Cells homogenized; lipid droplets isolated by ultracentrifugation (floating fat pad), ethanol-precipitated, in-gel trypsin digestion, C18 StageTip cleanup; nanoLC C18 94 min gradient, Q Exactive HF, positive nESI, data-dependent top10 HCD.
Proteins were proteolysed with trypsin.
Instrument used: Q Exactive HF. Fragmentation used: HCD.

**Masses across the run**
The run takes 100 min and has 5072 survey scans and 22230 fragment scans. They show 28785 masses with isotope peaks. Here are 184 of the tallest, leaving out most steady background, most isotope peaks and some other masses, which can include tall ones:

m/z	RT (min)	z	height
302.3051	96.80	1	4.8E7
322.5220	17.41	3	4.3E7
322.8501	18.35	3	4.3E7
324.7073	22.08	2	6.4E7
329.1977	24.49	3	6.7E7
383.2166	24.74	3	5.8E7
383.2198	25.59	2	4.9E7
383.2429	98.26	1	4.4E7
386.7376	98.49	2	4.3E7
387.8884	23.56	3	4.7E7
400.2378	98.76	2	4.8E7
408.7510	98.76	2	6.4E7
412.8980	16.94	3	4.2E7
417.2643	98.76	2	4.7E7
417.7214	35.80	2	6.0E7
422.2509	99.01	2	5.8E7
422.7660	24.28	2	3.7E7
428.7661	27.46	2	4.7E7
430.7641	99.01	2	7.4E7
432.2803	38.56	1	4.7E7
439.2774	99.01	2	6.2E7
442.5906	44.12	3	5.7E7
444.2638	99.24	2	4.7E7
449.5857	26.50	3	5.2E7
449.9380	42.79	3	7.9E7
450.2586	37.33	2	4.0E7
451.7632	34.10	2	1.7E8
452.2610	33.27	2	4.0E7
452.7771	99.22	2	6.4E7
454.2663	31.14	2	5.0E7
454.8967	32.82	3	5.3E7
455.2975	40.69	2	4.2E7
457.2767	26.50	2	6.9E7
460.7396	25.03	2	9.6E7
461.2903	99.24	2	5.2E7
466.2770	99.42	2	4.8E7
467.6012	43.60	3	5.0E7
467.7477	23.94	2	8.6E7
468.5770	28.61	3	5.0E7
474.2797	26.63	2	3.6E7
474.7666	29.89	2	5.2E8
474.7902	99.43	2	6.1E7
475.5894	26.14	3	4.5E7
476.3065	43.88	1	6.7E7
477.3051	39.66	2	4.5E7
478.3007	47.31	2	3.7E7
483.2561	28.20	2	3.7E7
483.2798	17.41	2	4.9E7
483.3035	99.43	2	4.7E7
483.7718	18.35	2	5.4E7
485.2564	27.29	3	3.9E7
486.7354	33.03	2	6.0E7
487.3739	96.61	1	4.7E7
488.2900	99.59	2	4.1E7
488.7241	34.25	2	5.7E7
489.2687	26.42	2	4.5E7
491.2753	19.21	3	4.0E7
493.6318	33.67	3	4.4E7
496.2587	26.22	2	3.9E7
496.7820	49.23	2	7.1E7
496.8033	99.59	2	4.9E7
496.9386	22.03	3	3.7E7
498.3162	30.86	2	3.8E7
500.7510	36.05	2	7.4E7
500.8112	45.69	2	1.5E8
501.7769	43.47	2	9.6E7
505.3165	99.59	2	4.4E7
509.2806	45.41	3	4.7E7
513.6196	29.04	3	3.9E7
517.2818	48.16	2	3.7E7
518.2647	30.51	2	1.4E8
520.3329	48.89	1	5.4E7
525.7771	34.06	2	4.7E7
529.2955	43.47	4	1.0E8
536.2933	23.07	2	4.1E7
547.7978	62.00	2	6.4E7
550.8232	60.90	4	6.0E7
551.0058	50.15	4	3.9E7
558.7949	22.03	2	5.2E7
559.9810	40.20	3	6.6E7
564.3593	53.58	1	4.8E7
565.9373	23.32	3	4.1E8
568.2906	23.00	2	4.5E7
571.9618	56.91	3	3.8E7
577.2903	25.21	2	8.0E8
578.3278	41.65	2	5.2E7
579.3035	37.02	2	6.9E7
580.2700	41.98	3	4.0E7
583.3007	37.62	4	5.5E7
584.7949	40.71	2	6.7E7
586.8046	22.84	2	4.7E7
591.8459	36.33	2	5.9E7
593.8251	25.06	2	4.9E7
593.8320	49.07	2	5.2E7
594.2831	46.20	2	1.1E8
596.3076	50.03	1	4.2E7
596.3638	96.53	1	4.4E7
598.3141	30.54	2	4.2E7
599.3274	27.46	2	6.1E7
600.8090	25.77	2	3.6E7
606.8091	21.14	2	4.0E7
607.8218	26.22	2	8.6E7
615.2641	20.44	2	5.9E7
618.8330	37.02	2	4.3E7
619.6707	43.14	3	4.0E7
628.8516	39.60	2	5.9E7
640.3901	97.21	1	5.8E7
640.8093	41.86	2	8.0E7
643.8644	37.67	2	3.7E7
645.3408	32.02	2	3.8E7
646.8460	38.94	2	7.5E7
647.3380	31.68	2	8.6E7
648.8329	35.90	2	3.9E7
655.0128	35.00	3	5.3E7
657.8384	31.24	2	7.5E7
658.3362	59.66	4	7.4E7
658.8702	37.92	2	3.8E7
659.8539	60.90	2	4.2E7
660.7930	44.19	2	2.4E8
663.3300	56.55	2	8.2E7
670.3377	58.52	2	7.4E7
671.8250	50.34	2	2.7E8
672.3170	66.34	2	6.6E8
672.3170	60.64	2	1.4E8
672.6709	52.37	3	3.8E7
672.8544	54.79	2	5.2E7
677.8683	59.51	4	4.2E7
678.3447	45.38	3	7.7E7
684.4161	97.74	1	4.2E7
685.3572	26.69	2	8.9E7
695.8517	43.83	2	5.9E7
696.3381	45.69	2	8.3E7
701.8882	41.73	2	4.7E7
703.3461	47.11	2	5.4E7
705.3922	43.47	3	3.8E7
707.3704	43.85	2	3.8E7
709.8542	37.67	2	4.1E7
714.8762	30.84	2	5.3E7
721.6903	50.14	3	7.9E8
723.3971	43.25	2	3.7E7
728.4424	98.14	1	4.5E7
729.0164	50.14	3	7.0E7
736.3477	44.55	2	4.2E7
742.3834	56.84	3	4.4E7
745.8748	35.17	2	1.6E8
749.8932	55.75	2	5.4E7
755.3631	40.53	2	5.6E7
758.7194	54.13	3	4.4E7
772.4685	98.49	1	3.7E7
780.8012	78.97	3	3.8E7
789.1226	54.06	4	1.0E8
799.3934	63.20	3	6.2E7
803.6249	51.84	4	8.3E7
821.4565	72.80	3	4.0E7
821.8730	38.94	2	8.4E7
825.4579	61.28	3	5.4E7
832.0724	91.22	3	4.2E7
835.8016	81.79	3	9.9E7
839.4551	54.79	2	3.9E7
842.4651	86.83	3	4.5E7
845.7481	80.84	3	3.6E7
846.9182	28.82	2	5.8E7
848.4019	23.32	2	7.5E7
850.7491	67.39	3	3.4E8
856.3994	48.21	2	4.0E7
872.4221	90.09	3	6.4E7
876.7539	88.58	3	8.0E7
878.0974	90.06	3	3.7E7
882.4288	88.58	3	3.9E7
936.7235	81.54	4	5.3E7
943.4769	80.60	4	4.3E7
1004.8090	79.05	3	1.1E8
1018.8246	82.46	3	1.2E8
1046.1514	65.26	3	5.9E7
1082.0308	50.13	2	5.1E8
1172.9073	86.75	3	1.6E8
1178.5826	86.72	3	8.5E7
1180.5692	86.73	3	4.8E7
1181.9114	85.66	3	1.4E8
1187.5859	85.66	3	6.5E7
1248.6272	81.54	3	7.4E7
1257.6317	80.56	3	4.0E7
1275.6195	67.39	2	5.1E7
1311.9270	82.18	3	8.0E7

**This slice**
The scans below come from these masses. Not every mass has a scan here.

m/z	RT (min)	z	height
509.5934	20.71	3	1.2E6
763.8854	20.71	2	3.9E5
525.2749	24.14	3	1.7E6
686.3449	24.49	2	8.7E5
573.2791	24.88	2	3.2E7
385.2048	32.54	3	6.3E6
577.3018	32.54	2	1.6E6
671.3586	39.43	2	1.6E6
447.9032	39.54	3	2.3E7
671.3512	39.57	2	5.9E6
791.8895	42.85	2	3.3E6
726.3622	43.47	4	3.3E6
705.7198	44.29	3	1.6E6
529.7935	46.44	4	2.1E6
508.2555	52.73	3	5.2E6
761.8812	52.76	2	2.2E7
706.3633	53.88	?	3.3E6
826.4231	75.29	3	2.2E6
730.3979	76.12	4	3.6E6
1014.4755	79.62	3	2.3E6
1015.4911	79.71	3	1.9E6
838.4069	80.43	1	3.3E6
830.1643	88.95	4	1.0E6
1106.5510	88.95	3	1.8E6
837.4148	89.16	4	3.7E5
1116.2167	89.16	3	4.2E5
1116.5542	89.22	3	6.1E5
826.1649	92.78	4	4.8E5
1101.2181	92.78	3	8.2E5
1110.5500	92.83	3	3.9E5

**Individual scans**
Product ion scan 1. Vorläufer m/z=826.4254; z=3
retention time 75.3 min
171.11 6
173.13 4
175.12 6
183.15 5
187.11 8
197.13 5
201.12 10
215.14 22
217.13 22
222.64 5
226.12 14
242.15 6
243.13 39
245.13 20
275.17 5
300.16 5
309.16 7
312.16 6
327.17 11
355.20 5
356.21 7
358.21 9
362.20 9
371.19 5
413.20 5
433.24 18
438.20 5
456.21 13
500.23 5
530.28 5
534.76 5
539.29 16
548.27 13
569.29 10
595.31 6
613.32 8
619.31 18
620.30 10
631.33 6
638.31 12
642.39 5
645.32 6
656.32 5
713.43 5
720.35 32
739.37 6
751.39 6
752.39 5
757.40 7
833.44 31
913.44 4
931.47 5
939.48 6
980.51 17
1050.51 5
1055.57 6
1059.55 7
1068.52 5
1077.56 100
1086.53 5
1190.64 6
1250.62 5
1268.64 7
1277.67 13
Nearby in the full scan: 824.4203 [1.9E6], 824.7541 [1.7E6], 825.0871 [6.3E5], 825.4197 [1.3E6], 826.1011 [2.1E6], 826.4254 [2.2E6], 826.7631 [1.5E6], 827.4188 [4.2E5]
Ranking:
  IELSSTAQTEINLPFITADASGAK (99%)
Assigned peaks:
* 275.17 = y(3)
* 362.20 = y(4)
* 433.24 = y(5)
* 548.27 = y(6)
* 619.31 = y(7)
* 720.35 = y(8)
* 833.44 = y(9)
* 980.51 = y(10)
* 1077.56 = y(11)
* 539.29 = y(11)^2
* 1190.64 = y(12)
* 243.13 = b(2)
* 356.21 = b(3)
* 530.28 = b(5)
* 631.33 = b(6)
* 931.47 = b(9)
* 201.12 = y(2)-NH3
* 1059.55 = y(11)-H2O
* 613.32 = b(6)-H2O
* 215.14 = a(2)
* 217.13 = PF-CO internal
* 245.13 = PF internal
* 358.21 = LPF internal
* 645.32 = PFITAD internal

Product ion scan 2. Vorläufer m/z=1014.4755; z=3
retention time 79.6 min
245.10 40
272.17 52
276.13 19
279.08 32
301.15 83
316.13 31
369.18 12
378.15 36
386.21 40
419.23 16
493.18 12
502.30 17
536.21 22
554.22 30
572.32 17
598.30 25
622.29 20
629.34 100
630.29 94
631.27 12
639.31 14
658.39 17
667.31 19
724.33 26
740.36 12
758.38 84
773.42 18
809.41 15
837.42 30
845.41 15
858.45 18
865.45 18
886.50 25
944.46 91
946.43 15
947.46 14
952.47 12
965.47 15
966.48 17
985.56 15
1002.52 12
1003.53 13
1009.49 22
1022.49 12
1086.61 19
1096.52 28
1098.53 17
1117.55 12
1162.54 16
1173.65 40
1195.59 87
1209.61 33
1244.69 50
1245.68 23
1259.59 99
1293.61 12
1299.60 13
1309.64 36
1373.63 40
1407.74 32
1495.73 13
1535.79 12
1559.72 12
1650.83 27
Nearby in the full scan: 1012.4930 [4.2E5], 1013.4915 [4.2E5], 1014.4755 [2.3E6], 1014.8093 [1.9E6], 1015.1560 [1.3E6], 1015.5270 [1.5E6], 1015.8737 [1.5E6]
Ranking:
  NM(ox)ITGTSQADC(nem)AVLIIDSTTGGFEAGISK (60%)
  AGGVQQGNQTQWEHFQHEVETARTM(ox)R (10%)
Assigned peaks under the best match:
* 865.45 = y(9)
* 966.48 = y(10)
* 1495.73 = y(15)
* 1195.59 = y(23)-H2O^2

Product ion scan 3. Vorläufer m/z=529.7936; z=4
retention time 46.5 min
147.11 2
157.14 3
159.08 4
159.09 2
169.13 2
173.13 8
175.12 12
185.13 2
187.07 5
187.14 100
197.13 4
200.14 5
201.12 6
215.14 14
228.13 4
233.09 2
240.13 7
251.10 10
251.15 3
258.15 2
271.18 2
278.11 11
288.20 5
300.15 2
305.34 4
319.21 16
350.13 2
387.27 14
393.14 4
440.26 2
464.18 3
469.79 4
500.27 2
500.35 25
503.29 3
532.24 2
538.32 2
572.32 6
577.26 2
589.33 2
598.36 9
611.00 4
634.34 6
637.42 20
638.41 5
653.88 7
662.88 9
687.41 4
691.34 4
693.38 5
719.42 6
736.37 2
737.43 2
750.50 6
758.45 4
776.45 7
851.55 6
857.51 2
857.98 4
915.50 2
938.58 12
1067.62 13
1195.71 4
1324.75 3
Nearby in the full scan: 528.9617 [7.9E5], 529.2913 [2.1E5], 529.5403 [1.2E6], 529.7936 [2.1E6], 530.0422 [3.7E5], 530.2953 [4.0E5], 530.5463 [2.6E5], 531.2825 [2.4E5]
Ranking:
  TLADYDIQKESTLHLVLR at M+1 (98%)
Assigned peaks:
* 175.12 = y(1)
* 288.20 = y(2)
* 387.27 = y(3)
* 500.35 = y(4)
* 637.42 = y(5)
* 319.21 = y(5)^2
* 750.50 = y(6)
* 851.55 = y(7)
* 938.58 = y(8)
* 469.79 = y(8)^2
* 1067.62 = y(9)
* 1195.71 = y(10)
* 598.36 = y(10)^2
* 776.45 = y(13)^2
* 857.98 = y(14)^2
* 572.32 = y(14)^3
* 915.50 = y(15)^2
* 634.34 = y(16)^3
* 215.14 = b(2)
* 271.18 = y(2)-NH3
* 653.88 = y(11)-NH3^2
* 197.13 = b(2)-H2O
* 187.14 = a(2)
* 157.14 = LA-CO internal
* 159.08 = AD-CO internal
* 185.13 = LA internal
* 187.07 = AD internal
* 240.13 = KE-H2O internal
* 251.15 = LH internal
* 258.15 = KE internal
* 300.15 = LAD internal
* 350.13 = ADY internal

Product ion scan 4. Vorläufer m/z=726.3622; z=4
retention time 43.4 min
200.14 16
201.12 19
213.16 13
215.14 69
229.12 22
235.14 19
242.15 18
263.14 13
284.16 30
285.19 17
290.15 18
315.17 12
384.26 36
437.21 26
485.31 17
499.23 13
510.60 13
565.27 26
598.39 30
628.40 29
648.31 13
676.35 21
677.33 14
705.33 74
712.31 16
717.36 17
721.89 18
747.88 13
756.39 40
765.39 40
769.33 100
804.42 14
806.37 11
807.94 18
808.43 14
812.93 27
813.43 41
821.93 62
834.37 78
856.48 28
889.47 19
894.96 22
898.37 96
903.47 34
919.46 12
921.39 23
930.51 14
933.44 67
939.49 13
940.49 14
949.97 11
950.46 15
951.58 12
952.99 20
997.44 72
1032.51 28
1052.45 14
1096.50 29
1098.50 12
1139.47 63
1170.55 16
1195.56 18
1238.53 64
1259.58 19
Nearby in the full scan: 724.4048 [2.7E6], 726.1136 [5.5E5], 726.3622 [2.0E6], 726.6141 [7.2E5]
Ranking:
  KGVVTLEEGKSAENSLYVVEGM(ox)QFDR at M+1 (99%)
Assigned peaks:
* 290.15 = y(2)
* 437.21 = y(3)
* 565.27 = y(4)
* 712.31 = y(5)
* 769.33 = y(6)
* 898.37 = y(7)
* 997.44 = y(8)
* 499.23 = y(8)^2
* 1096.50 = y(9)
* 1259.58 = y(10)
* 806.37 = y(21)^3
* 285.19 = b(3)
* 384.26 = b(4)
* 485.31 = b(5)
* 598.39 = b(6)
* 856.48 = b(8)
* 721.89 = b(14)^2
* 765.39 = b(15)^2
* 510.60 = b(15)^3
* 821.93 = b(16)^2
* 903.47 = b(17)^2
* 952.99 = b(18)^2
* 648.31 = y(5)-CH4SO
* 705.33 = y(6)-CH4SO
* 834.37 = y(7)-CH4SO
* 933.44 = y(8)-CH4SO
* 1032.51 = y(9)-CH4SO
* 756.39 = b(15)-H2O^2
* 812.93 = b(16)-H2O^2
* 813.43 = b(16)-NH3^2
* 894.96 = b(17)-NH3^2
* 201.12 = VT internal
* 215.14 = TL internal
* 229.12 = VE internal
* 235.14 = YV-CO internal
* 263.14 = YV internal
* 315.17 = EGK internal

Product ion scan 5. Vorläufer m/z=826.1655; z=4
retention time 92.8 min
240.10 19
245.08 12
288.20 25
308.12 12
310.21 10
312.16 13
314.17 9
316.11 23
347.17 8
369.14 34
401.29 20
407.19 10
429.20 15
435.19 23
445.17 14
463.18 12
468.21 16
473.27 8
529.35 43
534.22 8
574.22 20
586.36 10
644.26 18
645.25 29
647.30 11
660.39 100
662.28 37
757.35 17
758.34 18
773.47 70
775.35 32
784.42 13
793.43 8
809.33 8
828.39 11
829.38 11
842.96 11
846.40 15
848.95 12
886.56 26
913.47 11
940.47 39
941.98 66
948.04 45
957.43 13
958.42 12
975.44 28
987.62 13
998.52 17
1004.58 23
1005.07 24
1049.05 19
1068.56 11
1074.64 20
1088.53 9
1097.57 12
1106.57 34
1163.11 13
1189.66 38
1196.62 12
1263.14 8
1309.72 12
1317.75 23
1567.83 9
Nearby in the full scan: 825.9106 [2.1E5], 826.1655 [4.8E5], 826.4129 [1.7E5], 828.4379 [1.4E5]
Ranking:
  QAFDEAISELDSLGEESYKDSTLIMQLLR (99%)
Assigned peaks:
* 288.20 = y(2)
* 401.29 = y(3)
* 529.35 = y(4)
* 660.39 = y(5)
* 773.47 = y(6)
* 886.56 = y(7)
* 1074.64 = y(9)
* 1189.66 = y(10)
* 1317.75 = y(11)
* 784.42 = y(13)^2
* 848.95 = y(14)^2
* 913.47 = y(15)^2
* 941.98 = y(16)^2
* 998.52 = y(17)^2
* 347.17 = b(3)
* 662.28 = b(6)
* 775.35 = b(7)
* 445.17 = b(4)-NH3
* 574.22 = b(5)-NH3
* 644.26 = b(6)-H2O
* 645.25 = b(6)-NH3
* 757.35 = b(7)-H2O
* 758.34 = b(7)-NH3
* 245.08 = DE internal
* 314.17 = EAI internal
* 316.11 = DEA internal
* 407.19 = YKD internal
* 429.20 = DEAI internal
* 463.18 = AFDE internal

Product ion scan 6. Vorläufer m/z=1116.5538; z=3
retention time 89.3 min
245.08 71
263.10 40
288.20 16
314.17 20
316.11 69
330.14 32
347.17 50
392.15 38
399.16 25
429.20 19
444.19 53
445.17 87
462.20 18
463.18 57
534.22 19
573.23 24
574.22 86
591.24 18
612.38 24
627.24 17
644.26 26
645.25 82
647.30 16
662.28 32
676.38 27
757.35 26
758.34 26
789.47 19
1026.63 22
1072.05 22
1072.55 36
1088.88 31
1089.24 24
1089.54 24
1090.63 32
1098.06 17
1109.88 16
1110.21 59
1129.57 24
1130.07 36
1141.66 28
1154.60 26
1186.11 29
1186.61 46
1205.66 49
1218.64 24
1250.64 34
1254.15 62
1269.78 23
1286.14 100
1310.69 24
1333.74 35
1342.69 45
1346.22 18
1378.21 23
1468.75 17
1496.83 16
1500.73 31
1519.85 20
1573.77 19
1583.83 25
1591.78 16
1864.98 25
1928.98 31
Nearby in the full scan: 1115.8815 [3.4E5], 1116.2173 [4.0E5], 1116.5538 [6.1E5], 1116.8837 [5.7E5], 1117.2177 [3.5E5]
Ranking:
  QAFDEAIAELDTLSEESYKDSTLIM(ox)QLLR at M+2 (99%)
Assigned peaks:
* 288.20 = y(2)
* 676.38 = y(5)
* 789.47 = y(6)
* 1090.63 = y(9)
* 1205.66 = y(10)
* 1333.74 = y(11)
* 1496.83 = y(12)
* 1583.83 = y(13)
* 1928.98 = y(16)
* 1072.05 = y(18)^2
* 1129.57 = y(19)^2
* 1186.11 = y(20)^2
* 1250.64 = y(21)^2
* 1286.14 = y(22)^2
* 1342.69 = y(23)^2
* 1378.21 = y(24)^2
* 1573.77 = y(27)^2
* 347.17 = b(3)
* 462.20 = b(4)
* 591.24 = b(5)
* 662.28 = b(6)
* 612.38 = y(5)-CH4SO
* 1026.63 = y(9)-CH4SO
* 1141.66 = y(10)-CH4SO
* 1519.85 = y(13)-CH4SO
* 1864.98 = y(16)-CH4SO
* 1254.15 = y(22)-CH4SO^2
* 1310.69 = y(23)-CH4SO^2
* 330.14 = b(3)-NH3
* 444.19 = b(4)-H2O
* 445.17 = b(4)-NH3
* 573.23 = b(5)-H2O
* 574.22 = b(5)-NH3
* 644.26 = b(6)-H2O
* 645.25 = b(6)-NH3
* 757.35 = b(7)-H2O
* 758.34 = b(7)-NH3
* 1109.88 = precursor-H2O^3
* 1110.21 = precursor-NH3^3
* 245.08 = DE internal
* 263.10 = FD internal
* 314.17 = EAI internal
* 316.11 = DEA internal
* 392.15 = FDE internal
* 429.20 = DEAI internal
* 463.18 = AFDE internal
* 1072.55 = y(18)^2 13C
* 1130.07 = y(19)^2 13C
* 1186.61 = y(20)^2 13C

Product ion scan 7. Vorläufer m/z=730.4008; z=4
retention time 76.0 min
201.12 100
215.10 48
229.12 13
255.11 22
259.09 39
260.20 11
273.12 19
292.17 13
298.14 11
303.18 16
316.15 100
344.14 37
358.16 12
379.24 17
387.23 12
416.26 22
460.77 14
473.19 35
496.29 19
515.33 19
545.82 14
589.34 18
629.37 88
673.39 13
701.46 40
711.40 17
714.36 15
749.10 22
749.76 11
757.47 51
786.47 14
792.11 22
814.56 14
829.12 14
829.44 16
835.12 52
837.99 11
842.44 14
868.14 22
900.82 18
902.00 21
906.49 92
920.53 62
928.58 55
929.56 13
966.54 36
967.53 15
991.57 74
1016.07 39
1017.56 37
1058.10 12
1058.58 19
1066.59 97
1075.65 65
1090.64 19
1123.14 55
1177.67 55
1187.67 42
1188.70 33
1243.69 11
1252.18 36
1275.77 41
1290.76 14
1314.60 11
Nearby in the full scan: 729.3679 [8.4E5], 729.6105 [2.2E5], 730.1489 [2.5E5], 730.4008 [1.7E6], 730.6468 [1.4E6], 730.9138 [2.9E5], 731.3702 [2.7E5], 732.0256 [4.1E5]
Ranking:
  TVDVEELTVEERNLLSVAYKNVIGAR at M+1 (99%)
Assigned peaks:
* 303.18 = y(3)
* 416.26 = y(4)
* 515.33 = y(5)
* 629.37 = y(6)
* 757.47 = y(7)
* 379.24 = y(7)^2
* 920.53 = y(8)
* 460.77 = y(8)^2
* 991.57 = y(9)
* 496.29 = y(9)^2
* 1090.64 = y(10)
* 545.82 = y(10)^2
* 1177.67 = y(11)
* 589.34 = y(11)^2
* 1290.76 = y(12)
* 966.54 = y(17)^2
* 1016.07 = y(18)^2
* 1066.59 = y(19)^2
* 711.40 = y(19)^3
* 1123.14 = y(20)^2
* 749.10 = y(20)^3
* 1187.67 = y(21)^2
* 792.11 = y(21)^3
* 1252.18 = y(22)^2
* 835.12 = y(22)^3
* 868.14 = y(23)^3
* 906.49 = y(24)^3
* 201.12 = b(2)
* 316.15 = b(3)
* 298.14 = b(3)-H2O
* 215.10 = VD internal
* 229.12 = VE internal
* 259.09 = EE internal
* 292.17 = YK internal
* 344.14 = DVE internal
* 358.16 = VEE internal
* 473.19 = DVEE internal

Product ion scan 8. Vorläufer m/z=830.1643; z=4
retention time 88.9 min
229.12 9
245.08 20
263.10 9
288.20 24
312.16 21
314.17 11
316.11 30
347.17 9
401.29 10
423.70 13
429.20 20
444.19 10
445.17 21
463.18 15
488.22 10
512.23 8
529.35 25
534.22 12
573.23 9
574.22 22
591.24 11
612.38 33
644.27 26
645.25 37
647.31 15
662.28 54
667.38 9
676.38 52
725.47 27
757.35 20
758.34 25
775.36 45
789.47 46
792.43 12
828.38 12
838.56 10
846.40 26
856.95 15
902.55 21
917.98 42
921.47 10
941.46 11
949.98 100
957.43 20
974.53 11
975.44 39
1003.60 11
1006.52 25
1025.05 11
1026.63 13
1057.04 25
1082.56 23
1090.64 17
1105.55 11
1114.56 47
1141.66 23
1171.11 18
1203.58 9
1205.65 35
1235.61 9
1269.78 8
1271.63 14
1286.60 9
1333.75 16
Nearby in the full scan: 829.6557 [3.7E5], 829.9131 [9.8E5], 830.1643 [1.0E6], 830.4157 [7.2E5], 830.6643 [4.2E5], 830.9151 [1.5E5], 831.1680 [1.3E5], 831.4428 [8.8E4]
Relative to scan 5, the neutral mass is about 16.00 Da heavier. Shared peaks include scan 5's b(3), b(6), b(7), y(2), y(3) and y(4). Shifted by that mass: scan 5's y(5) to 676.38, y(6) to 789.47, y(7) to 902.55, y(9) to 1090.64, y(10) to 1205.65.
Ranking:
  QAFDEAISELDSLGEESYKDSTLIM(ox)QLLR (99%)
Assigned peaks:
* 288.20 = y(2)
* 401.29 = y(3)
* 529.35 = y(4)
* 676.38 = y(5)
* 789.47 = y(6)
* 902.55 = y(7)
* 1003.60 = y(8)
* 1090.64 = y(9)
* 1205.65 = y(10)
* 1333.75 = y(11)
* 667.38 = y(11)^2
* 792.43 = y(13)^2
* 856.95 = y(14)^2
* 921.47 = y(15)^2
* 949.98 = y(16)^2
* 1006.52 = y(17)^2
* 347.17 = b(3)
* 591.24 = b(5)
* 662.28 = b(6)
* 775.36 = b(7)
* 612.38 = y(5)-CH4SO
* 725.47 = y(6)-CH4SO
* 838.56 = y(7)-CH4SO
* 1026.63 = y(9)-CH4SO
* 1141.66 = y(10)-CH4SO
* 917.98 = y(16)-CH4SO^2
* 941.46 = y(16)-NH3^2
* 974.53 = y(17)-CH4SO^2
* 444.19 = b(4)-H2O
* 445.17 = b(4)-NH3
* 573.23 = b(5)-H2O
* 574.22 = b(5)-NH3
* 644.27 = b(6)-H2O
* 645.25 = b(6)-NH3
* 757.35 = b(7)-H2O
* 758.34 = b(7)-NH3
* 229.12 = LD internal
* 245.08 = DE internal
* 263.10 = FD internal
* 314.17 = EAI internal
* 316.11 = DEA internal
* 429.20 = DEAI internal
* 463.18 = AFDE internal

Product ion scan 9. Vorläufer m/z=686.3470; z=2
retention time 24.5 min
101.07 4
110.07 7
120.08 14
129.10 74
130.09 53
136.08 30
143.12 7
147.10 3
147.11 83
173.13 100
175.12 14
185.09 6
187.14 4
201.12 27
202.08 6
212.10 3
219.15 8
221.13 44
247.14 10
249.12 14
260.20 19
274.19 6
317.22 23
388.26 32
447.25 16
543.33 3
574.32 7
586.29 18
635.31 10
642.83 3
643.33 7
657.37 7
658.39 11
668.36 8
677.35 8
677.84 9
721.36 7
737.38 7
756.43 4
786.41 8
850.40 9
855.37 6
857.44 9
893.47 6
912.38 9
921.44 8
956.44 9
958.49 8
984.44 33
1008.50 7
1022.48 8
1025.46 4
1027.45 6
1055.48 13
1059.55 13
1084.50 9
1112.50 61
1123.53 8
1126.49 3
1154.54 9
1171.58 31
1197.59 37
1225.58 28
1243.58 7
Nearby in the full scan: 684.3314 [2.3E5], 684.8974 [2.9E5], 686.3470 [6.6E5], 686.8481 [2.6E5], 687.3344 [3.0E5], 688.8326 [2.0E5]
Ranking:
  SLYDRYGEAGLK (99%)
Assigned peaks:
* 147.11 = y(1)
* 260.20 = y(2)
* 317.22 = y(3)
* 388.26 = y(4)
* 574.32 = y(6)
* 737.38 = y(7)
* 893.47 = y(8)
* 447.25 = y(8)^2
* 1008.50 = y(9)
* 1171.58 = y(10)
* 586.29 = y(10)^2
* 642.83 = y(11)^2
* 201.12 = b(2)
* 635.31 = b(5)
* 984.44 = b(8)
* 1055.48 = b(9)
* 1112.50 = b(10)
* 1225.58 = b(11)
* 129.10 = y(1)-H2O
* 130.09 = y(1)-NH3
* 1154.54 = y(10)-NH3
* 173.13 = a(2)
* 956.44 = a(8)
* 1084.50 = a(10)
* 1197.59 = a(11)
* 677.35 = precursor-H2O^2
* 677.84 = precursor-NH3^2
* 136.08 = immonium Y

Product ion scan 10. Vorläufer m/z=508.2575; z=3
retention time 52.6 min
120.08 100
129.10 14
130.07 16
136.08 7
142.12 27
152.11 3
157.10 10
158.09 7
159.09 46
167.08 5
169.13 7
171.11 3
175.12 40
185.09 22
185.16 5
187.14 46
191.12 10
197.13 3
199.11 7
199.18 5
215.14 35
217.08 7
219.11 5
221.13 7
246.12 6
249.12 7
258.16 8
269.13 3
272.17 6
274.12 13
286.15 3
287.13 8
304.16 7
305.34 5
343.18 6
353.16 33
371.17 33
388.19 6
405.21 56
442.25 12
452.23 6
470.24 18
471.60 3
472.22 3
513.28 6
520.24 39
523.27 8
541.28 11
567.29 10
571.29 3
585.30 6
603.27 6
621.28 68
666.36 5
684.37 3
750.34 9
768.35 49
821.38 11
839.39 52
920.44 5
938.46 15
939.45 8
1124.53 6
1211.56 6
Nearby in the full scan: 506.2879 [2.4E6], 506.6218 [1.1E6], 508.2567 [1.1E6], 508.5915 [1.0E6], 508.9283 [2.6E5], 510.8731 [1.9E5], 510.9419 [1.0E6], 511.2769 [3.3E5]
Ranking:
  ITPSWVAFTDTER (99%)
Assigned peaks:
* 175.12 = y(1)
* 304.16 = y(2)
* 405.21 = y(3)
* 520.24 = y(4)
* 621.28 = y(5)
* 768.35 = y(6)
* 839.39 = y(7)
* 938.46 = y(8)
* 1124.53 = y(9)
* 1211.56 = y(10)
* 215.14 = b(2)
* 585.30 = b(5)
* 684.37 = b(6)
* 158.09 = y(1)-NH3
* 286.15 = y(2)-H2O
* 287.13 = y(2)-NH3
* 603.27 = y(5)-H2O
* 750.34 = y(6)-H2O
* 821.38 = y(7)-H2O
* 920.44 = y(8)-H2O
* 197.13 = b(2)-H2O
* 567.29 = b(5)-H2O
* 666.36 = b(6)-H2O
* 187.14 = a(2)
* 157.10 = PS-CO internal
* 167.08 = PS-H2O internal
* 171.11 = VA internal
* 185.09 = PS internal
* 191.12 = AF-CO internal
* 199.11 = TP internal
* 217.08 = TD internal
* 219.11 = AF internal
* 221.13 = FT-CO internal
* 246.12 = SW-CO internal
* 249.12 = FT internal
* 274.12 = SW internal
* 353.16 = PSW-H2O internal
* 371.17 = PSW internal
* 470.24 = PSWV internal
* 472.22 = TPSW internal
* 541.28 = PSWVA internal
* 120.08 = immonium F
* 159.09 = immonium W

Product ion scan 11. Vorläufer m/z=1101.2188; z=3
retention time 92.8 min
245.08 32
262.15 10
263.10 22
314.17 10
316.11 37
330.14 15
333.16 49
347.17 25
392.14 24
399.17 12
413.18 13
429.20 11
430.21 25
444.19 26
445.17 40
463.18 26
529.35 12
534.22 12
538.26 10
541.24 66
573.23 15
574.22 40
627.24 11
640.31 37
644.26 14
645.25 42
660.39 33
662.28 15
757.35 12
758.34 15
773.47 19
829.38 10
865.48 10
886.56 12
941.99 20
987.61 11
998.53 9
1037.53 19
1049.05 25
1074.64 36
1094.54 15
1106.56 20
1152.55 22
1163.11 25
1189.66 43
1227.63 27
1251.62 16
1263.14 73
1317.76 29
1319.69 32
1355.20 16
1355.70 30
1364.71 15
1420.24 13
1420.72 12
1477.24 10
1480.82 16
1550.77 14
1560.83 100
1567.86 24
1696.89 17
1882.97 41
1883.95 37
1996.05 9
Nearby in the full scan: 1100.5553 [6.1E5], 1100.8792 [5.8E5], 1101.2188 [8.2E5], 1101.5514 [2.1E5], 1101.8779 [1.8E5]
The same neutral mass as scan 5, in a different charge state and at about the same time. Shared peaks include that scan's y(5), y(6), y(7), y(9), y(10), y(11), y(16)^2 and y(17)^2.
Ranking:
  QAFDEAISELDSLGEESYKDSTLIMQLLR (99%)
Assigned peaks:
* 529.35 = y(4)
* 660.39 = y(5)
* 773.47 = y(6)
* 886.56 = y(7)
* 987.61 = y(8)
* 1074.64 = y(9)
* 1189.66 = y(10)
* 1317.76 = y(11)
* 1480.82 = y(12)
* 1567.86 = y(13)
* 1696.89 = y(14)
* 1882.97 = y(16)
* 941.99 = y(16)^2
* 1996.05 = y(17)
* 998.53 = y(17)^2
* 1420.72 = y(25)^2
* 347.17 = b(3)
* 662.28 = b(6)
* 444.19 = b(4)-H2O
* 445.17 = b(4)-NH3
* 573.23 = b(5)-H2O
* 574.22 = b(5)-NH3
* 644.26 = b(6)-H2O
* 645.25 = b(6)-NH3
* 757.35 = b(7)-H2O
* 758.34 = b(7)-NH3
* 314.17 = EAI internal
* 316.11 = DEA internal
* 392.14 = FDE internal
* 429.20 = DEAI internal
* 463.18 = AFDE internal

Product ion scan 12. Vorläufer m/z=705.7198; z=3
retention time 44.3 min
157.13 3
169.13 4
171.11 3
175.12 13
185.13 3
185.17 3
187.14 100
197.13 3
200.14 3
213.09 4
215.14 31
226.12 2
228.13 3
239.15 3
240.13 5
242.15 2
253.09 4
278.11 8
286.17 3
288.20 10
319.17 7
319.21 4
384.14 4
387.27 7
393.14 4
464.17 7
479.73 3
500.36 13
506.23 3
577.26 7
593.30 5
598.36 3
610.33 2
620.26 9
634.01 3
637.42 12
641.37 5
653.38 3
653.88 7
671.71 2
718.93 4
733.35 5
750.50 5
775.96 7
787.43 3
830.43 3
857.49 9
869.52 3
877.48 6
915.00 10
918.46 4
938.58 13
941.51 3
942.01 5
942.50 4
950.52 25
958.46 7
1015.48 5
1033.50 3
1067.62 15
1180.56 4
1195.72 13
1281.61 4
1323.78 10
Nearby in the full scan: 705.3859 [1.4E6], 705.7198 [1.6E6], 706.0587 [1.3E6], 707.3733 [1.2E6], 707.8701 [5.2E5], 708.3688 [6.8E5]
Ranking:
  TLADYNIQKESTLHLVLR at M+1 (90%)
Assigned peaks:
* 175.12 = y(1)
* 288.20 = y(2)
* 387.27 = y(3)
* 500.36 = y(4)
* 637.42 = y(5)
* 319.21 = y(5)^2
* 750.50 = y(6)
* 938.58 = y(8)
* 1067.62 = y(9)
* 1195.72 = y(10)
* 598.36 = y(10)^2
* 1323.78 = y(11)
* 718.93 = y(12)^2
* 775.96 = y(13)^2
* 857.49 = y(14)^2
* 915.00 = y(15)^2
* 610.33 = y(15)^3
* 950.52 = y(16)^2
* 634.01 = y(16)^3
* 671.71 = y(17)^3
* 215.14 = b(2)
* 286.17 = b(3)
* 653.38 = y(11)-H2O^2
* 653.88 = y(11)-NH3^2
* 941.51 = y(16)-H2O^2
* 942.01 = y(16)-NH3^2
* 197.13 = b(2)-H2O
* 187.14 = a(2)
* 157.13 = LA-CO internal
* 185.13 = LA internal
* 200.14 = NI-CO internal
* 228.13 = NI internal
* 242.15 = IQ internal
* 278.11 = YN internal
* 393.14 = DYN internal
* 464.17 = ADYN internal
* 506.23 = DYNI internal

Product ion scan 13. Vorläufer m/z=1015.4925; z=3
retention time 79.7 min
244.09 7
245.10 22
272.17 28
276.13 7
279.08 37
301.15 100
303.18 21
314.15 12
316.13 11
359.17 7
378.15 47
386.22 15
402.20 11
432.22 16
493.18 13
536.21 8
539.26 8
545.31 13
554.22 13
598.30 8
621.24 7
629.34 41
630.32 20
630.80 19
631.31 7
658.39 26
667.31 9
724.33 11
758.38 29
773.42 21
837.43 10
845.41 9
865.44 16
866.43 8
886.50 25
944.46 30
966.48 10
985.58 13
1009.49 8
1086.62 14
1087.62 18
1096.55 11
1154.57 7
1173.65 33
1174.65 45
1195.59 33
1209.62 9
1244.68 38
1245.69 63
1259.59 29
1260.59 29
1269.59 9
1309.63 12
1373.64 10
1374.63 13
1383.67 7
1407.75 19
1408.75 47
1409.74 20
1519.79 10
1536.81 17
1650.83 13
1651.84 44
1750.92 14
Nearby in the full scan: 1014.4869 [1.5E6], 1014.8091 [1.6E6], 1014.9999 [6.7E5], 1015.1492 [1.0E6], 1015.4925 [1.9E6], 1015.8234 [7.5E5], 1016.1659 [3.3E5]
Ranking:
  NM(ox)ITGTSQADC(nem)AVLIIDSTTGGFEAGISK at M+3 (55%)
Assigned peaks:
* 865.44 = y(9)
* 966.48 = y(10)
* 1154.57 = y(12)
* 1269.59 = y(13)
* 1195.59 = y(23)-H2O^2

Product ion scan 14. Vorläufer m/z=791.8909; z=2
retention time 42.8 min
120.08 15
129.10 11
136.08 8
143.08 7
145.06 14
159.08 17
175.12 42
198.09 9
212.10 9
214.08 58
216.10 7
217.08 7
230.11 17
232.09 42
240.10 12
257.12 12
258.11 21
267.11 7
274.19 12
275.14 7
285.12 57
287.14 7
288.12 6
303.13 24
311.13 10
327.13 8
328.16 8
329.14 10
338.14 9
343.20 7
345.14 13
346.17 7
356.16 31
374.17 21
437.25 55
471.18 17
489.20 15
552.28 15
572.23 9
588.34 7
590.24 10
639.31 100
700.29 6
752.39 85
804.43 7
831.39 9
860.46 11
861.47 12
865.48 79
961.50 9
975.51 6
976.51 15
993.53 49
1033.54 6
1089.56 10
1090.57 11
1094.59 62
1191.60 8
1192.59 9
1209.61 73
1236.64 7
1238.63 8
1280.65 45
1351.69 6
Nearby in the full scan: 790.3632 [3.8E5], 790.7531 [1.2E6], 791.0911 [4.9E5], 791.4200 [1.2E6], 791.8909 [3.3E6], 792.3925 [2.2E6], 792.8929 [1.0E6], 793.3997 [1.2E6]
Ranking:
  SGSAADTQVISEYVR (75%)
  SGSAADTQIVSEYVR (20%)
Assigned peaks under the best match:
* 175.12 = y(1)
* 274.19 = y(2)
* 437.25 = y(3)
* 865.48 = y(7)
* 993.53 = y(8)
* 1094.59 = y(9)
* 1209.61 = y(10)
* 1280.65 = y(11)
* 1351.69 = y(12)
* 145.06 = b(2)
* 232.09 = b(3)
* 303.13 = b(4)
* 374.17 = b(5)
* 489.20 = b(6)
* 590.24 = b(7)
* 976.51 = y(8)-NH3
* 1191.60 = y(10)-H2O
* 1192.59 = y(10)-NH3
* 214.08 = b(3)-H2O
* 285.12 = b(4)-H2O
* 356.16 = b(5)-H2O
* 471.18 = b(6)-H2O
* 572.23 = b(7)-H2O
* 700.29 = b(8)-H2O
* 275.14 = a(4)
* 346.17 = a(5)
* 143.08 = AA internal
* 159.08 = SA internal
* 198.09 = GSA-H2O internal
* 212.10 = TQ-H2O internal
* 216.10 = GSA internal
* 217.08 = DT internal
* 230.11 = TQ internal
* 258.11 = AAD internal
* 287.14 = GSAA internal
* 288.12 = ADT internal
* 327.13 = DTQ-H2O internal
* 345.14 = DTQ internal
* 136.08 = immonium Y

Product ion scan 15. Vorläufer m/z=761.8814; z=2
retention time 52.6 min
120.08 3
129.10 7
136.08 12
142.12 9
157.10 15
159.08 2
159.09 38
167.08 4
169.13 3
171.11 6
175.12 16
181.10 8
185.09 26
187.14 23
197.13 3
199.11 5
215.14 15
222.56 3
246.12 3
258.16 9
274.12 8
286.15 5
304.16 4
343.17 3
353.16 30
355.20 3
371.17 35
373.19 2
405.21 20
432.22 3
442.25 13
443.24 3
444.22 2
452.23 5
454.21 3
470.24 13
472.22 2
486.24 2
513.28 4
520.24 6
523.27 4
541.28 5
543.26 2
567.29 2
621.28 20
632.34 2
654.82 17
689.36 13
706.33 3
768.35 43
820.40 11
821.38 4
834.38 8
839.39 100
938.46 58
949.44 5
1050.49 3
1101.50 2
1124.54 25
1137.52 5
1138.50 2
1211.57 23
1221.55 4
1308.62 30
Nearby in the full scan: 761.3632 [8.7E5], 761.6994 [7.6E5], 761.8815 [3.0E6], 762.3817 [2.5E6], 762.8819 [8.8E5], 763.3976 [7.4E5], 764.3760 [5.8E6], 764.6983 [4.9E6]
The same neutral mass as scan 10, in a different charge state and at about the same time. The peaks in common include that scan's y(3), y(4), y(5), y(6), y(7), y(8), y(9) and y(10).
Ranking:
  ITPSWVAFTDTER (99%)
Assigned peaks:
* 175.12 = y(1)
* 304.16 = y(2)
* 405.21 = y(3)
* 520.24 = y(4)
* 621.28 = y(5)
* 768.35 = y(6)
* 839.39 = y(7)
* 938.46 = y(8)
* 1124.54 = y(9)
* 1211.57 = y(10)
* 1308.62 = y(11)
* 654.82 = y(11)^2
* 215.14 = b(2)
* 286.15 = y(2)-H2O
* 821.38 = y(7)-H2O
* 197.13 = b(2)-H2O
* 567.29 = b(5)-H2O
* 187.14 = a(2)
* 157.10 = PS-CO internal
* 167.08 = PS-H2O internal
* 171.11 = VA internal
* 181.10 = TP-H2O internal
* 185.09 = PS internal
* 199.11 = TP internal
* 246.12 = SW-CO internal
* 274.12 = SW internal
* 353.16 = PSW-H2O internal
* 371.17 = PSW internal
* 373.19 = SWV internal
* 470.24 = PSWV internal
* 541.28 = PSWVA internal
* 120.08 = immonium F
* 159.09 = immonium W

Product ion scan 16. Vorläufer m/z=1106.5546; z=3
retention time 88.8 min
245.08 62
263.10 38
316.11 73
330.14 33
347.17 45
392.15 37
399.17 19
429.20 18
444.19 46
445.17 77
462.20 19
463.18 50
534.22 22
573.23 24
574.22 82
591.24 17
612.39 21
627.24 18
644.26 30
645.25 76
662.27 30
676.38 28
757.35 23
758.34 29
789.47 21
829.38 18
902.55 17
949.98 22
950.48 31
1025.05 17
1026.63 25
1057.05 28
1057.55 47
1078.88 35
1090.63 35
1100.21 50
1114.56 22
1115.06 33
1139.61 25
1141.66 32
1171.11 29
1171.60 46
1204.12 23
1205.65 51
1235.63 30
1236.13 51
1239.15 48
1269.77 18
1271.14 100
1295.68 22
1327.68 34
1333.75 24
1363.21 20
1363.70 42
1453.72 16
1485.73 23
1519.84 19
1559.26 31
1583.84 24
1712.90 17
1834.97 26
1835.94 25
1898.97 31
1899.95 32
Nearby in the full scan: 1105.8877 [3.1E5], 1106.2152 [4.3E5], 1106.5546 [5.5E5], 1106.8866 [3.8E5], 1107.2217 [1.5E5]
The same neutral mass as scan 8, in a different charge state and at about the same time. The peaks in common include scan 8's b(6), y(5), y(6), y(7), y(9), y(10), y(11) and y(16)^2.
Ranking:
  QAFDEAISELDSLGEESYKDSTLIM(ox)QLLR (90%)
Assigned peaks:
* 676.38 = y(5)
* 789.47 = y(6)
* 902.55 = y(7)
* 1090.63 = y(9)
* 1205.65 = y(10)
* 1333.75 = y(11)
* 1583.84 = y(13)
* 1712.90 = y(14)
* 1898.97 = y(16)
* 949.98 = y(16)^2
* 347.17 = b(3)
* 462.20 = b(4)
* 591.24 = b(5)
* 662.27 = b(6)
* 612.39 = y(5)-CH4SO
* 1026.63 = y(9)-CH4SO
* 1141.66 = y(10)-CH4SO
* 1519.84 = y(13)-CH4SO
* 330.14 = b(3)-NH3
* 444.19 = b(4)-H2O
* 445.17 = b(4)-NH3
* 573.23 = b(5)-H2O
* 574.22 = b(5)-NH3
* 644.26 = b(6)-H2O
* 645.25 = b(6)-NH3
* 757.35 = b(7)-H2O
* 758.34 = b(7)-NH3
* 316.11 = DEA internal
* 392.15 = FDE internal
* 429.20 = DEAI internal
* 463.18 = AFDE internal
* 950.48 = y(16)^2 13C

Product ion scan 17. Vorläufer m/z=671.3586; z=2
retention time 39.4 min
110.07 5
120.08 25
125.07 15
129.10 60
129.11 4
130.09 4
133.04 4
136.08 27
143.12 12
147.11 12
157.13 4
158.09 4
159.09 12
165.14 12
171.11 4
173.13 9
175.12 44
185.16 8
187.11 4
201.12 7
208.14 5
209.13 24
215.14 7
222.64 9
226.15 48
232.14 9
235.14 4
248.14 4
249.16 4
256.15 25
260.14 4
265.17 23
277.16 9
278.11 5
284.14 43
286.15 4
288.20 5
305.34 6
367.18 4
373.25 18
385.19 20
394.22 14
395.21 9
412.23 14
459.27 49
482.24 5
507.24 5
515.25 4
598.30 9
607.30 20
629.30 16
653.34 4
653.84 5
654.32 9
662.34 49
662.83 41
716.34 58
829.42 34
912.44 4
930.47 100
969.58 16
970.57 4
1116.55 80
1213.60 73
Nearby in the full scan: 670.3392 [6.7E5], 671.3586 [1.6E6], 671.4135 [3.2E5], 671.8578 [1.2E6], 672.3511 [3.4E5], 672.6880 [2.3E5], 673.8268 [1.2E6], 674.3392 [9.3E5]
Ranking:
  KPWSLTFSYGR (99%)
Assigned peaks:
* 175.12 = y(1)
* 232.14 = y(2)
* 395.21 = y(3)
* 482.24 = y(4)
* 629.30 = y(5)
* 930.47 = y(8)
* 1116.55 = y(9)
* 1213.60 = y(10)
* 607.30 = y(10)^2
* 226.15 = b(2)
* 412.23 = b(3)
* 158.09 = y(1)-NH3
* 598.30 = y(10)-H2O^2
* 208.14 = b(2)-H2O
* 209.13 = b(2)-NH3
* 394.22 = b(3)-H2O
* 662.34 = precursor-H2O^2
* 662.83 = precursor-NH3^2
* 173.13 = SL-CO internal
* 201.12 = SL internal
* 256.15 = PW-CO internal
* 284.14 = PW internal
* 120.08 = immonium F
* 129.11 = immonium R
* 136.08 = immonium Y
* 159.09 = immonium W

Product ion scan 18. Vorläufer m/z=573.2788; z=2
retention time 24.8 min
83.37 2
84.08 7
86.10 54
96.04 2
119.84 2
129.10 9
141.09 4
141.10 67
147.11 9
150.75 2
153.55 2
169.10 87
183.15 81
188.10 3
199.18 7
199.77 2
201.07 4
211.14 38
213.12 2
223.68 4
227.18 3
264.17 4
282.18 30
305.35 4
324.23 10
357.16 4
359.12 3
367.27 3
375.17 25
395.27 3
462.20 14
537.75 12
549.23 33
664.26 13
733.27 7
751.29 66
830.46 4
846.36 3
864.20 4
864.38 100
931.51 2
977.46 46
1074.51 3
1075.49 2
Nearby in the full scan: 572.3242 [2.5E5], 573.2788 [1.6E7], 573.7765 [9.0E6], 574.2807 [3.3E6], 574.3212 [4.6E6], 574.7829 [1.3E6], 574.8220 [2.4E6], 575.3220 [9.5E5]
Ranking:
  APILSDSSC(nem)K (99%)
Assigned peaks:
* 147.11 = y(1)
* 375.17 = y(2)
* 462.20 = y(3)
* 549.23 = y(4)
* 664.26 = y(5)
* 751.29 = y(6)
* 864.38 = y(7)
* 977.46 = y(8)
* 1074.51 = y(9)
* 537.75 = y(9)^2
* 169.10 = b(2)
* 282.18 = b(3)
* 395.27 = b(4)
* 129.10 = y(1)-H2O
* 357.16 = y(2)-H2O
* 733.27 = y(6)-H2O
* 846.36 = y(7)-H2O
* 264.17 = b(3)-H2O
* 141.10 = a(2)
* 367.27 = a(4)
* 183.15 = PI-CO internal
* 199.18 = IL-CO internal
* 211.14 = PI internal
* 227.18 = IL internal
* 324.23 = PIL internal
* 84.08 = immonium K-NH3
* 86.10 = immonium L/I

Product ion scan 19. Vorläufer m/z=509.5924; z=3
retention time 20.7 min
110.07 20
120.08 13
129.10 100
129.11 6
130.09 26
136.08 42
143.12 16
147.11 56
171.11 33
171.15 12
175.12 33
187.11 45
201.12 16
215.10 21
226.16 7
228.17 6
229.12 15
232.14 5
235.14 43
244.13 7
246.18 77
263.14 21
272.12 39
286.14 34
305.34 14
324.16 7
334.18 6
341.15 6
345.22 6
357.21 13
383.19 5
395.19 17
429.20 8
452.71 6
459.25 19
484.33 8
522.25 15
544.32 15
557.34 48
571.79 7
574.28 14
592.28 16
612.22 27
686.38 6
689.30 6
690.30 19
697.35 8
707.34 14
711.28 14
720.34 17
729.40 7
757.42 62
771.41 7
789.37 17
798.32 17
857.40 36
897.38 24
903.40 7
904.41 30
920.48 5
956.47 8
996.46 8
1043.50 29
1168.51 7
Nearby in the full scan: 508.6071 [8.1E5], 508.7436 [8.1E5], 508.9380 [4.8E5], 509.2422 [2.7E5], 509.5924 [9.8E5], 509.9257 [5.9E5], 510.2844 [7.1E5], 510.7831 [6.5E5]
Ranking:
  LGDVVSVHQCQDVK (99%)
Assigned peaks:
* 147.11 = y(1)
* 246.18 = y(2)
* 592.28 = y(5)
* 720.34 = y(6)
* 857.40 = y(7)
* 429.20 = y(7)^2
* 956.47 = y(8)
* 1043.50 = y(9)
* 522.25 = y(9)^2
* 571.79 = y(10)^2
* 707.34 = y(13)^2
* 171.11 = b(2)
* 286.14 = b(3)
* 129.10 = y(1)-H2O
* 130.09 = y(1)-NH3
* 228.17 = y(2)-H2O
* 459.25 = b(9)-H2O^2
* 143.12 = a(2)
* 272.12 = GDV internal
* 110.07 = immonium H

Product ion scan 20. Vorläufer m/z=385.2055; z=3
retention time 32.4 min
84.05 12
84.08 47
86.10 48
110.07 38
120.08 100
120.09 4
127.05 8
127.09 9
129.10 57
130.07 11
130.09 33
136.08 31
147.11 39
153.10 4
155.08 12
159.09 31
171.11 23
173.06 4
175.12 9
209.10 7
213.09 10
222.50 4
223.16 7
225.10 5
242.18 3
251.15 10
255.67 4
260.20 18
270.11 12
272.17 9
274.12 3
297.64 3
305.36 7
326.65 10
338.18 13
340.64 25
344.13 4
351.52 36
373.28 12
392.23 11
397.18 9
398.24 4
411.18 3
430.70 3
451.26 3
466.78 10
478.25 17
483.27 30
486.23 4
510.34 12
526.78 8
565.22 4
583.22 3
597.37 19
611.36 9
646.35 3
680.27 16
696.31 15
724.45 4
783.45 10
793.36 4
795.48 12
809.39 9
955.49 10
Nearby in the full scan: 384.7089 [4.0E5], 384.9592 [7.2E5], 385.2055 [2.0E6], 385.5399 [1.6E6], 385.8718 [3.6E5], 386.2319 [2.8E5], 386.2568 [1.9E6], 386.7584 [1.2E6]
Ranking:
  TPGDWSHIIK (99%)
Assigned peaks:
* 147.11 = y(1)
* 260.20 = y(2)
* 373.28 = y(3)
* 510.34 = y(4)
* 255.67 = y(4)^2
* 597.37 = y(5)
* 783.45 = y(6)
* 392.23 = y(6)^2
* 955.49 = y(8)
* 478.25 = y(8)^2
* 526.78 = y(9)^2
* 351.52 = y(9)^3
* 129.10 = y(1)-H2O
* 130.09 = y(1)-NH3
* 242.18 = y(2)-H2O
* 171.11 = a(2)
* 270.11 = PGD internal
* 338.18 = SHI internal
* 411.18 = WSH internal
* 451.26 = SHII internal
* 84.08 = immonium K-NH3
* 86.10 = immonium L/I
* 110.07 = immonium H
* 159.09 = immonium W

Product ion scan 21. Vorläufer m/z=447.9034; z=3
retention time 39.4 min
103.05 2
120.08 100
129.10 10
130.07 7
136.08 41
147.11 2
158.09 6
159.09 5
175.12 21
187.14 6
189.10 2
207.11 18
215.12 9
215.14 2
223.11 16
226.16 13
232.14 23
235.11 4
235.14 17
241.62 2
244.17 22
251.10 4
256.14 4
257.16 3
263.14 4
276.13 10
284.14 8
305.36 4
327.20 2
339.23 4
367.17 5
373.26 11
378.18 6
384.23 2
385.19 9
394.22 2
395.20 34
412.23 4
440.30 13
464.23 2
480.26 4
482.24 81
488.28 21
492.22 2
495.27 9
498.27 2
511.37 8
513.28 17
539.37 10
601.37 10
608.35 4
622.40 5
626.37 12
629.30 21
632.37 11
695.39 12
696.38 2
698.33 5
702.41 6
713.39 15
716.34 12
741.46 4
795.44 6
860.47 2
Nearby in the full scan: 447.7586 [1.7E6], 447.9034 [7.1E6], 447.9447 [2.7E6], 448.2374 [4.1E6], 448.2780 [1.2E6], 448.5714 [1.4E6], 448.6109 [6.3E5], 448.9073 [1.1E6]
Same neutral mass as scan 17, in a different charge state and at about the same time. The peaks in common include scan 17's b(2), b(3), y(1), y(2), y(3), y(4) and y(5).
Ranking:
  KPWSLTFSYGR (99%)
Assigned peaks:
* 175.12 = y(1)
* 232.14 = y(2)
* 395.20 = y(3)
* 482.24 = y(4)
* 241.62 = y(4)^2
* 629.30 = y(5)
* 226.16 = b(2)
* 412.23 = b(3)
* 860.47 = b(7)
* 158.09 = y(1)-NH3
* 215.12 = y(2)-NH3
* 378.18 = y(3)-NH3
* 464.23 = y(4)-H2O
* 394.22 = b(3)-H2O
* 695.39 = b(6)-H2O
* 696.38 = b(6)-NH3
* 187.14 = LT-CO internal
* 207.11 = FS-CO internal
* 215.14 = LT internal
* 223.11 = SY-CO internal
* 235.11 = FS internal
* 251.10 = SY internal
* 256.14 = PW-CO internal
* 284.14 = PW internal
* 120.08 = immonium F
* 136.08 = immonium Y
* 159.09 = immonium W

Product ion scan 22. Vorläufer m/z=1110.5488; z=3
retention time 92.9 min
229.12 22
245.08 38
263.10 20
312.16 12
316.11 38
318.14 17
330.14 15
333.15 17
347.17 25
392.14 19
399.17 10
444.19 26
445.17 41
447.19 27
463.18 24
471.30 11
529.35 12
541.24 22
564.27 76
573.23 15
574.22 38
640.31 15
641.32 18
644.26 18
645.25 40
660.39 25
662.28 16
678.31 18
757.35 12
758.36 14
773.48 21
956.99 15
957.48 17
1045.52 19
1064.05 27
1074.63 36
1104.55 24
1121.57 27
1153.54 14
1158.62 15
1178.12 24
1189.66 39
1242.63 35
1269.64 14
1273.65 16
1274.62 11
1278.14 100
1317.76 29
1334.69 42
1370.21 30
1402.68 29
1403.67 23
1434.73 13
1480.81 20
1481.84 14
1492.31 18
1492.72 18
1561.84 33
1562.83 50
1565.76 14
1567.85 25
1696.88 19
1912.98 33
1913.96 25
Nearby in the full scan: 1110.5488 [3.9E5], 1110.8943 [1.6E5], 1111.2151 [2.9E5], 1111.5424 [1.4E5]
Ranking:
  QAFDEAIAELDTLSEESYKDSTLIMQLLR (99%)
Assigned peaks:
* 529.35 = y(4)
* 660.39 = y(5)
* 773.48 = y(6)
* 1074.63 = y(9)
* 1189.66 = y(10)
* 1317.76 = y(11)
* 1480.81 = y(12)
* 1567.85 = y(13)
* 1696.88 = y(14)
* 1912.98 = y(16)
* 956.99 = y(16)^2
* 1064.05 = y(18)^2
* 1121.57 = y(19)^2
* 1178.12 = y(20)^2
* 1242.63 = y(21)^2
* 1278.14 = y(22)^2
* 1334.69 = y(23)^2
* 1370.21 = y(24)^2
* 1434.73 = y(25)^2
* 1565.76 = y(27)^2
* 347.17 = b(3)
* 662.28 = b(6)
* 1269.64 = y(22)-NH3^2
* 330.14 = b(3)-NH3
* 444.19 = b(4)-H2O
* 445.17 = b(4)-NH3
* 573.23 = b(5)-H2O
* 574.22 = b(5)-NH3
* 644.26 = b(6)-H2O
* 645.25 = b(6)-NH3
* 757.35 = b(7)-H2O
* 1104.55 = precursor-H2O^3
* 229.12 = LD internal
* 245.08 = DE internal
* 263.10 = FD internal
* 316.11 = DEA internal
* 392.14 = FDE internal
* 463.18 = AFDE internal

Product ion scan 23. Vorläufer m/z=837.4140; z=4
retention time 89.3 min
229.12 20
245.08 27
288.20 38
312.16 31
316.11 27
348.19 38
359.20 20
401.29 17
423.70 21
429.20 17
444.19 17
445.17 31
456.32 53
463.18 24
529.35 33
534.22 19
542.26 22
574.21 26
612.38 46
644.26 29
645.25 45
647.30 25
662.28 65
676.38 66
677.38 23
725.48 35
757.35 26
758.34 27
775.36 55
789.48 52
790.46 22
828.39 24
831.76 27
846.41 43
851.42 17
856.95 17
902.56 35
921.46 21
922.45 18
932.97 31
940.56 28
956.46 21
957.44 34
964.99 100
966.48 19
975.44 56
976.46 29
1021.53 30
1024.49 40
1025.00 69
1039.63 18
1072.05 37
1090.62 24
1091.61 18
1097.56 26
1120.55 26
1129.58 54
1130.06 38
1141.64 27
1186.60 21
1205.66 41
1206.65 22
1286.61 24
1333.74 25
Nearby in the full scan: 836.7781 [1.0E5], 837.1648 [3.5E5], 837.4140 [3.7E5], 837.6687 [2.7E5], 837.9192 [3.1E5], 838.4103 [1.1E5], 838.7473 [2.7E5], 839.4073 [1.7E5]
Ranking:
  QAFDEAIAELDTLSEESYKDSTLIM(ox)QLLR at M+1 (99%)
Assigned peaks:
* 288.20 = y(2)
* 401.29 = y(3)
* 529.35 = y(4)
* 676.38 = y(5)
* 789.48 = y(6)
* 902.56 = y(7)
* 1090.62 = y(9)
* 1205.66 = y(10)
* 1333.74 = y(11)
* 856.95 = y(14)^2
* 921.46 = y(15)^2
* 964.99 = y(16)^2
* 1021.53 = y(17)^2
* 1072.05 = y(18)^2
* 1129.58 = y(19)^2
* 662.28 = b(6)
* 775.36 = b(7)
* 846.41 = b(8)
* 975.44 = b(9)
* 612.38 = y(5)-CH4SO
* 956.46 = y(16)-NH3^2
* 1097.56 = y(19)-CH4SO^2
* 1120.55 = y(19)-H2O^2
* 444.19 = b(4)-H2O
* 445.17 = b(4)-NH3
* 574.21 = b(5)-NH3
* 644.26 = b(6)-H2O
* 645.25 = b(6)-NH3
* 757.35 = b(7)-H2O
* 758.34 = b(7)-NH3
* 828.39 = b(8)-H2O
* 957.44 = b(9)-H2O
* 1286.61 = b(12)-H2O
* 229.12 = LD internal
* 245.08 = DE internal
* 316.11 = DEA internal
* 429.20 = DEAI internal
* 463.18 = AFDE internal

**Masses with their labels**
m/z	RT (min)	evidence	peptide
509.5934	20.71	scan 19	LGDVVSVHQCQDVK
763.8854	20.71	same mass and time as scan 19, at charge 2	LGDVVSVHQCQDVK
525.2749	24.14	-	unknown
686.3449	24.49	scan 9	SLYDRYGEAGLK
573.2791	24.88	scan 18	APILSDSSC(nem)K
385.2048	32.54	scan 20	TPGDWSHIIK
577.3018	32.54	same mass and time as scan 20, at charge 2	TPGDWSHIIK
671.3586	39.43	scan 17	KPWSLTFSYGR
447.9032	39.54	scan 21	KPWSLTFSYGR
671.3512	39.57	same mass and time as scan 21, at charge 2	KPWSLTFSYGR
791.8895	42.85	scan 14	SGSAADTQVISEYVR (uncertain)
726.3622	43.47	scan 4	KGVVTLEEGKSAENSLYVVEGM(ox)QFDR at M+1
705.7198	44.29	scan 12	TLADYNIQKESTLHLVLR at M+1
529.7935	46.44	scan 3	TLADYDIQKESTLHLVLR at M+1
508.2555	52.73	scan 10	ITPSWVAFTDTER
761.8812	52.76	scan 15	ITPSWVAFTDTER
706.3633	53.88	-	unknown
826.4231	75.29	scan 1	IELSSTAQTEINLPFITADASGAK
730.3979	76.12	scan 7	TVDVEELTVEERNLLSVAYKNVIGAR at M+1
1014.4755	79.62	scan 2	NM(ox)ITGTSQADC(nem)AVLIIDSTTGGFEAGISK (uncertain)
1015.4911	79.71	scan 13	NM(ox)ITGTSQADC(nem)AVLIIDSTTGGFEAGISK at M+3 (uncertain)
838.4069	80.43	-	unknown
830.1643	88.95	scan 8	QAFDEAISELDSLGEESYKDSTLIM(ox)QLLR
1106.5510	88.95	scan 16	QAFDEAISELDSLGEESYKDSTLIM(ox)QLLR
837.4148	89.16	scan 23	QAFDEAIAELDTLSEESYKDSTLIM(ox)QLLR at M+1
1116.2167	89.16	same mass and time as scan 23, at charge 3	QAFDEAIAELDTLSEESYKDSTLIM(ox)QLLR at M+1
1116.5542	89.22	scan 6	QAFDEAIAELDTLSEESYKDSTLIM(ox)QLLR at M+2
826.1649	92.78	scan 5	QAFDEAISELDSLGEESYKDSTLIMQLLR
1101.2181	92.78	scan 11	QAFDEAISELDSLGEESYKDSTLIMQLLR
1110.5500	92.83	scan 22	QAFDEAIAELDTLSEESYKDSTLIMQLLR